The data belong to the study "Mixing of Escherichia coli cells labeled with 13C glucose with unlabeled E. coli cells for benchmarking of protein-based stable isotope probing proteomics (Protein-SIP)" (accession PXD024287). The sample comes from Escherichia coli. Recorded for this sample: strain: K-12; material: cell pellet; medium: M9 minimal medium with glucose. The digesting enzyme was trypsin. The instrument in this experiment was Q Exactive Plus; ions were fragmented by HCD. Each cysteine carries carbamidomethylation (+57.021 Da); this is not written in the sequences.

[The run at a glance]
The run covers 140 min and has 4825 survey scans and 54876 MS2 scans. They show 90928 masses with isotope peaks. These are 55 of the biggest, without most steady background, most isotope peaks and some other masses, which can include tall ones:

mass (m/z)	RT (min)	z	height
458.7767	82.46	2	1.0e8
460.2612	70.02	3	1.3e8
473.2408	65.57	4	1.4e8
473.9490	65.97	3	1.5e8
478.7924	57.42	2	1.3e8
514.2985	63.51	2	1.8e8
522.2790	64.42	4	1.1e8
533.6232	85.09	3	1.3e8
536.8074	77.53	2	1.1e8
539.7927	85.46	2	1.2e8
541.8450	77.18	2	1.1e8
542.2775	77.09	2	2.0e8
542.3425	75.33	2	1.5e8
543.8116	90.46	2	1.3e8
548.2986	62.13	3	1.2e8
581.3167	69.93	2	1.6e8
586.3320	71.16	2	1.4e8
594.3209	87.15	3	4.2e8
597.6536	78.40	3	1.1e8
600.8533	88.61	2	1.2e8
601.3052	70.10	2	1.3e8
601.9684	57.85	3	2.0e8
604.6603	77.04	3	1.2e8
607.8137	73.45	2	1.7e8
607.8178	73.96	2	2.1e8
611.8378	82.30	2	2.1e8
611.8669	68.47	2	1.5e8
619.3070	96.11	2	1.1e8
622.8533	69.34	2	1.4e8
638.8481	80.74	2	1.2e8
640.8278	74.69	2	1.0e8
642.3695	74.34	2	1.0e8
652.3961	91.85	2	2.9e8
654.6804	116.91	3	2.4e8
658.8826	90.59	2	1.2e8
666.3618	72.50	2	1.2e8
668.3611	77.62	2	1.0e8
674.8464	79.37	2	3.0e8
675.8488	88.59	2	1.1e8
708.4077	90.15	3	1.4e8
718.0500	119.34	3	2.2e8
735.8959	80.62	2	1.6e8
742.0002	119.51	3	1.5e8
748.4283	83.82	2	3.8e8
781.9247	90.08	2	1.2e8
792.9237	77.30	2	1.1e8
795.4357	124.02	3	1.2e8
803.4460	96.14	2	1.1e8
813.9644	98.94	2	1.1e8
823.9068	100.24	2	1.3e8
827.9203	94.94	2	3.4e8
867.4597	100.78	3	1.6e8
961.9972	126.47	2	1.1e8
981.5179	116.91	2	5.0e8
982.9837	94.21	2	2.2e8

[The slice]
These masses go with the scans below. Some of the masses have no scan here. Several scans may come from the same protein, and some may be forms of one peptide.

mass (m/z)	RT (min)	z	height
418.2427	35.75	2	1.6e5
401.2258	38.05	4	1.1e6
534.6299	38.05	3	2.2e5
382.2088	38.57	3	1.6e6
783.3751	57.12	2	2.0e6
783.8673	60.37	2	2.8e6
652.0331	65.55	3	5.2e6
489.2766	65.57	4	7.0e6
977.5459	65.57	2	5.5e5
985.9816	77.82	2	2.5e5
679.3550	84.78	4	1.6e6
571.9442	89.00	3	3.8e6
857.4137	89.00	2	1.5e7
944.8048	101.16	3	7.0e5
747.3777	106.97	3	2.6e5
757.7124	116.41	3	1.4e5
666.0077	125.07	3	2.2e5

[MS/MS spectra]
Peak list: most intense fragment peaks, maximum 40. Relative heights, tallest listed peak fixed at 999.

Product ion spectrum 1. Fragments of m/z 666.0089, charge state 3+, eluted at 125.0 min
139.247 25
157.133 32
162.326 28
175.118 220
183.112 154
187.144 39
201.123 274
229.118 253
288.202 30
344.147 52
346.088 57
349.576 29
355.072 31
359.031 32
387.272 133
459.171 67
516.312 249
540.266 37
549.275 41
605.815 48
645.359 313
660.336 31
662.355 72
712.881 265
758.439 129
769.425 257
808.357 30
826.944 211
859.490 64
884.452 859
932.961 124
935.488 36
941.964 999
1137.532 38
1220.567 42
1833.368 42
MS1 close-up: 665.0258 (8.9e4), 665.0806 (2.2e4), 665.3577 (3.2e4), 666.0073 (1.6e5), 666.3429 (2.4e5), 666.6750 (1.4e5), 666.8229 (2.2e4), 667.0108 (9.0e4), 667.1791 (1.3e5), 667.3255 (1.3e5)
Call: IDDDLTLLSETLEEVLR plus a sodium ion in place of a proton (+21.982 Da), site not determined (0.90)
Peak assignments: {"175.118": "y1", "201.123": "a2", "229.118": "b2", "288.202": "y2", "344.147": "b3", "346.088": "internal DDD", "387.272": "y3", "459.171": "b4", "516.312": "y4", "540.266": "y9-H2O++", "549.275": "y9++", "605.815": "y10++", "645.359": "y5", "660.336": "precursor-NH3+++", "662.355": "y11++", "712.881": "y12++", "758.439": "y6", "769.425": "y13++", "826.944": "y14++", "859.490": "y7", "884.452": "y15++", "932.961": "y16-H2O++", "941.964": "y16++", "1137.532": "b10", "1220.567": "b11-H2O"}

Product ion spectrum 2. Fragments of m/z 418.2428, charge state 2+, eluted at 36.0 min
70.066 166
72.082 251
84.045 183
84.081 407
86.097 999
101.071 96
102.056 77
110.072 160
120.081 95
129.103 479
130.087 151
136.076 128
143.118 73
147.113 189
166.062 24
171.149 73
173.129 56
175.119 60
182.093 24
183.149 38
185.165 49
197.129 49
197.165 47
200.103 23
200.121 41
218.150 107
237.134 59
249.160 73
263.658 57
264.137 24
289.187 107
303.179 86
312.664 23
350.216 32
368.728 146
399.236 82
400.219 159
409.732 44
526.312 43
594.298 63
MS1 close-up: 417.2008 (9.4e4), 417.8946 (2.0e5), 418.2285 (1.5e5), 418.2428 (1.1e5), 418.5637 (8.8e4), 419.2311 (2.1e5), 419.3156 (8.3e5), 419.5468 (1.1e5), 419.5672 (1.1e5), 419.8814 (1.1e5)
Call: AKQAVYR (0.35)
Peak assignments: {"72.082": "imm V", "84.045": "imm Q-NH3", "84.081": "imm K-NH3", "101.071": "imm Q", "136.076": "imm Y", "175.119": "y1", "200.121": "b4++", "399.236": "b4", "409.732": "precursor-NH3++"}

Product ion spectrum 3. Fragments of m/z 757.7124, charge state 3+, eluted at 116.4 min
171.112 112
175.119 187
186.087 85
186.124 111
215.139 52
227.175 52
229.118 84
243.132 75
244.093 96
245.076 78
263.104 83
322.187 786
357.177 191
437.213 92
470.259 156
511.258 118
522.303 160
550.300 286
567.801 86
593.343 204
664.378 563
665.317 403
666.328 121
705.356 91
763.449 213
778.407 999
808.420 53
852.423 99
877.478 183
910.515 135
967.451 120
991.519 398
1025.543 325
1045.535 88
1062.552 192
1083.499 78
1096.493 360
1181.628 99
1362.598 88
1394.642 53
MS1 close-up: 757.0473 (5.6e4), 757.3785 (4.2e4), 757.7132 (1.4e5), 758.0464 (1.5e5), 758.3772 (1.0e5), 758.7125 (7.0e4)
Call: GIDKQYFDELANVLDIDFR (0.99)
Peak assignments: {"171.112": "b2", "175.119": "y1", "186.087": "internal AN", "215.139": "internal EL-CO", "229.118": "internal ID", "243.132": "internal EL", "245.076": "internal DE", "263.104": "internal FD", "322.187": "y2", "437.213": "y3", "550.300": "y4", "705.356": "b6", "778.407": "y6", "852.423": "b7", "877.478": "y7", "967.451": "b8", "991.519": "y8", "1045.535": "y9-NH3", "1062.552": "y9", "1096.493": "b9"}

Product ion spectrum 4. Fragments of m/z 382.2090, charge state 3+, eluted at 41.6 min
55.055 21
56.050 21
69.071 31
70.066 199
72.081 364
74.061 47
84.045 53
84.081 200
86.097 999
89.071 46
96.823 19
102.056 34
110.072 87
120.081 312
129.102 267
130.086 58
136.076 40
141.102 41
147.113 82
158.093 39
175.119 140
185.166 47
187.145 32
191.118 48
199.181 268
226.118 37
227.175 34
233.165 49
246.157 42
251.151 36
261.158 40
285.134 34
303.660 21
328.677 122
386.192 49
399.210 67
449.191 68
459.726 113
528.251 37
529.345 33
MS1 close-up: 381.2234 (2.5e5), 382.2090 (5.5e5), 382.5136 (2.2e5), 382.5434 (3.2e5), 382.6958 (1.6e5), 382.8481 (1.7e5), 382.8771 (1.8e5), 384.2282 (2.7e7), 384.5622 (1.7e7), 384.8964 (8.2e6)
Call: LIFDKESHR (0.99)
Peak assignments: {"84.045": "imm E-H2O", "84.081": "imm K-NH3", "86.097": "imm L/I", "102.056": "imm E", "110.072": "imm H", "120.081": "imm F", "158.093": "y1-NH3", "175.119": "y1", "199.181": "a2", "227.175": "b2", "233.165": "internal IF-CO", "261.158": "internal IF", "328.677": "y5++", "386.192": "y6++", "399.210": "y3", "459.726": "y7++", "528.251": "y4"}

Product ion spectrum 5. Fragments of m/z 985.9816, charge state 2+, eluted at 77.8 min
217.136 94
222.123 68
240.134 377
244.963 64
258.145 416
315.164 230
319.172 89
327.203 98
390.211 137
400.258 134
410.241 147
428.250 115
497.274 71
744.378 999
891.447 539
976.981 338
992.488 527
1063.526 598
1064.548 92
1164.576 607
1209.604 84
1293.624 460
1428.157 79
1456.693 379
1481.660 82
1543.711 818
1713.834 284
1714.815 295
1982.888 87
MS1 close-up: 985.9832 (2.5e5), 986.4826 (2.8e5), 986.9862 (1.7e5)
Call: EKGISYETATFPWAASGR (0.99)
Peak assignments: {"240.134": "b2-H2O", "258.145": "b2", "315.164": "b3", "319.172": "y3", "390.211": "y4", "400.258": "a4", "410.241": "b4-H2O", "428.250": "b4", "497.274": "b5-H2O", "744.378": "y7", "891.447": "y8", "976.981": "precursor-H2O++", "992.488": "y9", "1063.526": "y10", "1164.576": "y11", "1293.624": "y12", "1456.693": "y13", "1543.711": "y14", "1713.834": "y16"}

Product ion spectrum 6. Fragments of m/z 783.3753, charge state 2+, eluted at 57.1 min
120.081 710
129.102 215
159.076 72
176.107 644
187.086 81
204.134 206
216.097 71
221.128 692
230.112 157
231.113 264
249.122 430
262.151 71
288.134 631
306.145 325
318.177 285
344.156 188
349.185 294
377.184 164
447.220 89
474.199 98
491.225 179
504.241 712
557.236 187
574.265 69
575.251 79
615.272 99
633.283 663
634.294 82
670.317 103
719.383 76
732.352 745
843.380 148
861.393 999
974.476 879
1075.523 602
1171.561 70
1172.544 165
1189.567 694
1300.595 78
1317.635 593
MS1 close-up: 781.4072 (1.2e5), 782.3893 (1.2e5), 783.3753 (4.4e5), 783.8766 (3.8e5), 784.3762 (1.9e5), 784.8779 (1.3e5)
Call: FTGANTLEVEGENGK (0.99)
Peak assignments: {"120.081": "imm F", "129.102": "y1-H2O", "159.076": "internal TG", "204.134": "y2", "216.097": "internal NT", "221.128": "a2", "230.112": "internal TGA", "231.113": "b2-H2O", "249.122": "b2", "288.134": "b3-H2O", "306.145": "b3", "318.177": "y3", "344.156": "internal TGAN", "349.185": "a4", "377.184": "b4", "447.220": "y4", "474.199": "b5-NH3", "491.225": "b5", "504.241": "y5", "574.265": "b6-H2O", "575.251": "b6-NH3", "615.272": "y6-H2O", "633.283": "y6", "732.352": "y7", "843.380": "y8-H2O", "861.393": "y8", "974.476": "y9", "1075.523": "y10", "1171.561": "y11-H2O", "1172.544": "y11-NH3", "1189.567": "y11", "1300.595": "y13-NH3", "1317.635": "y13"}

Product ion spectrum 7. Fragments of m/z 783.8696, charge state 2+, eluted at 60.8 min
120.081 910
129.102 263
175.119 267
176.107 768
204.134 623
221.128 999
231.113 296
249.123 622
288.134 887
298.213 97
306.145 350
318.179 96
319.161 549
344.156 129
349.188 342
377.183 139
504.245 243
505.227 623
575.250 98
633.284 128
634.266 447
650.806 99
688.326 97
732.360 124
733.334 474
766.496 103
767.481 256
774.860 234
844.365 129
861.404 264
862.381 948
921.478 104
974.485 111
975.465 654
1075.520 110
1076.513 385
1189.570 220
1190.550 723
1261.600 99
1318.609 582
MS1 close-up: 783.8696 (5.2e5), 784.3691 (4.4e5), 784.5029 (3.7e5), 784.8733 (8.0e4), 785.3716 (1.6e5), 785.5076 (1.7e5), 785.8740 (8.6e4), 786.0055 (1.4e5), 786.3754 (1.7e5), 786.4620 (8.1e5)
Against scan 6, the neutral mass is about 0.99 Da heavier. Recurring here: scan 6's b2, b3, b4 and y2. Shifted by that mass: that scan's y3 to 319.161, y5 to 505.227, y6 to 634.266, y7 to 733.334, y8 to 862.381.
Call: FTGANTLEVEGEN(+0.98)GK (0.99)
Peak assignments: {"120.081": "imm F", "129.102": "y1-H2O", "204.134": "y2", "221.128": "a2", "231.113": "b2-H2O", "249.123": "b2", "288.134": "b3-H2O", "306.145": "b3", "319.161": "y3", "344.156": "internal TGAN", "349.188": "a4", "377.183": "b4", "505.227": "y5", "575.250": "b6-NH3", "634.266": "y6", "650.806": "y13-H2O++", "688.326": "b7-NH3", "733.334": "y7", "774.860": "precursor-H2O++", "844.365": "y8-H2O", "862.381": "y8", "975.465": "y9", "1076.513": "y10", "1190.550": "y11", "1261.600": "y12", "1318.609": "y13"}

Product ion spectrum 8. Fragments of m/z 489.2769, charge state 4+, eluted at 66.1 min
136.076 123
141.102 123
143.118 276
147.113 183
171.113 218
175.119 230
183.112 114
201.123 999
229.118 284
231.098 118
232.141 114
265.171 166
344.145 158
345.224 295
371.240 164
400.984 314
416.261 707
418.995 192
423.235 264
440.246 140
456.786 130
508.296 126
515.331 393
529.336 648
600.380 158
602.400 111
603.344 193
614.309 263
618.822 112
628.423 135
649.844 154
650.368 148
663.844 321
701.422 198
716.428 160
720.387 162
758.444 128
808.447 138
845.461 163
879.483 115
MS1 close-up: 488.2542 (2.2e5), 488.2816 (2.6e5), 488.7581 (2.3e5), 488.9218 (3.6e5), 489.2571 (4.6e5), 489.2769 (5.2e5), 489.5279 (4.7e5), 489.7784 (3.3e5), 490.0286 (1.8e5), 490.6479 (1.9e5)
Call: KAPAEPQRYDAVLVAIGR (0.90)
Peak assignments: {"136.076": "imm Y", "175.119": "y1", "183.112": "b2-NH3", "232.141": "y2", "345.224": "y3", "416.261": "y4", "515.331": "y5", "614.309": "b11++", "663.844": "b12++", "720.387": "b13++"}

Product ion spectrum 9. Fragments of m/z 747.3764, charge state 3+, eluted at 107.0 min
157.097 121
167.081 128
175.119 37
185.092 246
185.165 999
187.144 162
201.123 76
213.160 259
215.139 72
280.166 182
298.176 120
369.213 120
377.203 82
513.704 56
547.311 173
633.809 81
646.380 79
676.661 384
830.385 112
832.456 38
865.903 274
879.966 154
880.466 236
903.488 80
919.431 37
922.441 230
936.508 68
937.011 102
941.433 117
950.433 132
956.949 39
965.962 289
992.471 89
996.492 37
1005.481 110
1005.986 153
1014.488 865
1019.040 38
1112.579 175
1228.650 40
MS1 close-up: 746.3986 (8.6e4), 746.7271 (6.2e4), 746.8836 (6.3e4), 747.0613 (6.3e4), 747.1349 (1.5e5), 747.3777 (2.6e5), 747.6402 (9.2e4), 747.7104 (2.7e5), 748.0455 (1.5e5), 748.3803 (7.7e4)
Call: VIPSIAYTEPEVAWVGLTEK, carrying a calcium ion in place of two protons (+37.947 Da) at an undetermined site (0.90)
Peak assignments: {"157.097": "internal VG", "167.081": "internal PS-H2O", "185.092": "internal PS", "185.165": "a2", "187.144": "internal LT-CO", "201.123": "internal SI", "213.160": "b2", "215.139": "internal LT", "280.166": "internal IPS-H2O", "298.176": "internal IPS", "369.213": "internal PSIA", "377.203": "y3", "547.311": "y5", "633.809": "y11++", "646.380": "y6", "676.661": "y18+++", "830.385": "y14++", "832.456": "y7", "865.903": "y15++", "903.488": "y8", "922.441": "y16++", "956.949": "y17-H2O++", "965.962": "y17++", "1005.481": "y18-H2O++", "1005.986": "y18-NH3++", "1014.488": "y18++"}

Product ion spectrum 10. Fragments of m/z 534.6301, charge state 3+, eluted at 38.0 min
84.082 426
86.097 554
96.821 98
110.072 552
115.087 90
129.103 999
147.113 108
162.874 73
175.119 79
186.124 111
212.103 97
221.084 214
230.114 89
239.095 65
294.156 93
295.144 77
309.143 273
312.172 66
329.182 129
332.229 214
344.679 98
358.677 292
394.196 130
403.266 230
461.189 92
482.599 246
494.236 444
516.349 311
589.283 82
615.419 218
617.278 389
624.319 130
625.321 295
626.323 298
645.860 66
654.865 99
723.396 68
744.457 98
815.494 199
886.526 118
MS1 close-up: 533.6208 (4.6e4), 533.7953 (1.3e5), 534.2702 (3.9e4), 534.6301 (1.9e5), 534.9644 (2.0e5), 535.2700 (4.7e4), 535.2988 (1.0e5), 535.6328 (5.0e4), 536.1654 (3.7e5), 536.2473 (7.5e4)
Call: GVHEGHVAAEVIAGKK (0.99)
Peak assignments: {"84.082": "imm K-NH3", "86.097": "imm L/I", "110.072": "imm H", "129.103": "a2", "147.113": "y1", "186.124": "internal GK", "212.103": "b4++", "294.156": "b3", "309.143": "b6++", "332.229": "y3", "358.677": "b7++", "394.196": "b8++", "403.266": "y4", "461.189": "internal HEGH", "482.599": "y14+++", "494.236": "b10++", "516.349": "y5", "589.283": "a6", "615.419": "y6", "617.278": "b6", "645.860": "y13-H2O++", "654.865": "y13++", "723.396": "y14++", "744.457": "y7", "815.494": "y8", "886.526": "y9"}

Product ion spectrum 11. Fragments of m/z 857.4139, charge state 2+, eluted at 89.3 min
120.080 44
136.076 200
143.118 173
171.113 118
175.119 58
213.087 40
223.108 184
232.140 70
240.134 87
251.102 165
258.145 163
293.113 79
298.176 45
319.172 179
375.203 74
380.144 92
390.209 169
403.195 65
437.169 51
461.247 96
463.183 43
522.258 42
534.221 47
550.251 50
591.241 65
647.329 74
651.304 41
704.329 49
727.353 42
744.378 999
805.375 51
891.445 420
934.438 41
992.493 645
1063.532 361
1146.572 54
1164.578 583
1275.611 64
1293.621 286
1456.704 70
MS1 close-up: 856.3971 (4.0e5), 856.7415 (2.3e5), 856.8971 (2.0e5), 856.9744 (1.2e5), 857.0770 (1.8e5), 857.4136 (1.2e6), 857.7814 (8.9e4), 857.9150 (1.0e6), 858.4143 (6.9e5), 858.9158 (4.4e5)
Against scan 5, the neutral mass is about 257.14 Da lighter. The peaks in common include scan 5's y3, y4, y7, y8, y9, y10, y11 and y12. Moved by the same mass: scan 5's b4 to 171.113 (b2 here).
Call: GISYETATFPWAASGR (0.99)
Peak assignments: {"120.080": "imm F", "136.076": "imm Y", "143.118": "a2", "171.113": "b2", "175.119": "y1", "223.108": "internal SY-CO", "232.140": "y2", "240.134": "b3-H2O", "251.102": "internal SY", "258.145": "b3", "293.113": "internal YE", "319.172": "y3", "380.144": "internal SYE", "390.209": "y4", "403.195": "b4-H2O", "461.247": "y5", "522.258": "a5", "550.251": "b5", "647.329": "y6", "651.304": "b6", "704.329": "b7-H2O", "727.353": "y7-NH3", "744.378": "y7", "805.375": "b8-H2O", "891.445": "y8", "992.493": "y9", "1063.532": "y10", "1146.572": "y11-H2O", "1164.578": "y11", "1275.611": "y12-H2O", "1293.621": "y12"}

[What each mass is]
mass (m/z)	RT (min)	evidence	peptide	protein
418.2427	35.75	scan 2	AKQAVYR (only a guess)	elaB, if the peptide is right
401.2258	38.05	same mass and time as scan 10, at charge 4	GVHEGHVAAEVIAGKK	lpdA
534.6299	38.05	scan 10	GVHEGHVAAEVIAGKK	lpdA
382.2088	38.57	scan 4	LIFDKESHR	lpdA
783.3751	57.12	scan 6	FTGANTLEVEGENGK	lpdA
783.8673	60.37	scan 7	FTGANTLEVEGEN(+0.98)GK	lpdA
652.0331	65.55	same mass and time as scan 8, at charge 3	KAPAEPQRYDAVLVAIGR	lpdA
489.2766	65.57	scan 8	KAPAEPQRYDAVLVAIGR	lpdA
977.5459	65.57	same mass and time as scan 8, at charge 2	KAPAEPQRYDAVLVAIGR	lpdA
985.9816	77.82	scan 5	EKGISYETATFPWAASGR	lpdA
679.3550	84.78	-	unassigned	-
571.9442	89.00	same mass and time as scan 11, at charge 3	GISYETATFPWAASGR	lpdA
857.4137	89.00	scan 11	GISYETATFPWAASGR	lpdA
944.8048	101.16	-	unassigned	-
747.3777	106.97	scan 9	VIPSIAYTEPEVAWVGLTEK and a calcium ion in place of two protons (+37.947 Da), position not fixed by the fragments	lpdA
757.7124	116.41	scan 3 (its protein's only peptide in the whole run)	GIDKQYFDELANVLDIDFR	ptrA (rests on one peptide)
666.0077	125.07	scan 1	IDDDLTLLSETLEEVLR with a sodium ion in place of a proton (+21.982 Da) (unlocalised)	elaB

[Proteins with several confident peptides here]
- Scans 4, 5, 6, 7, 8, 9, 10 and 11: 7 peptides of Dihydrolipoyl dehydrogenase (lpdA, P0A9P2). These scans cover residues 119-133, 256-273, 324-339, 346-365, 369-386 and 399-407 of its 474 residues.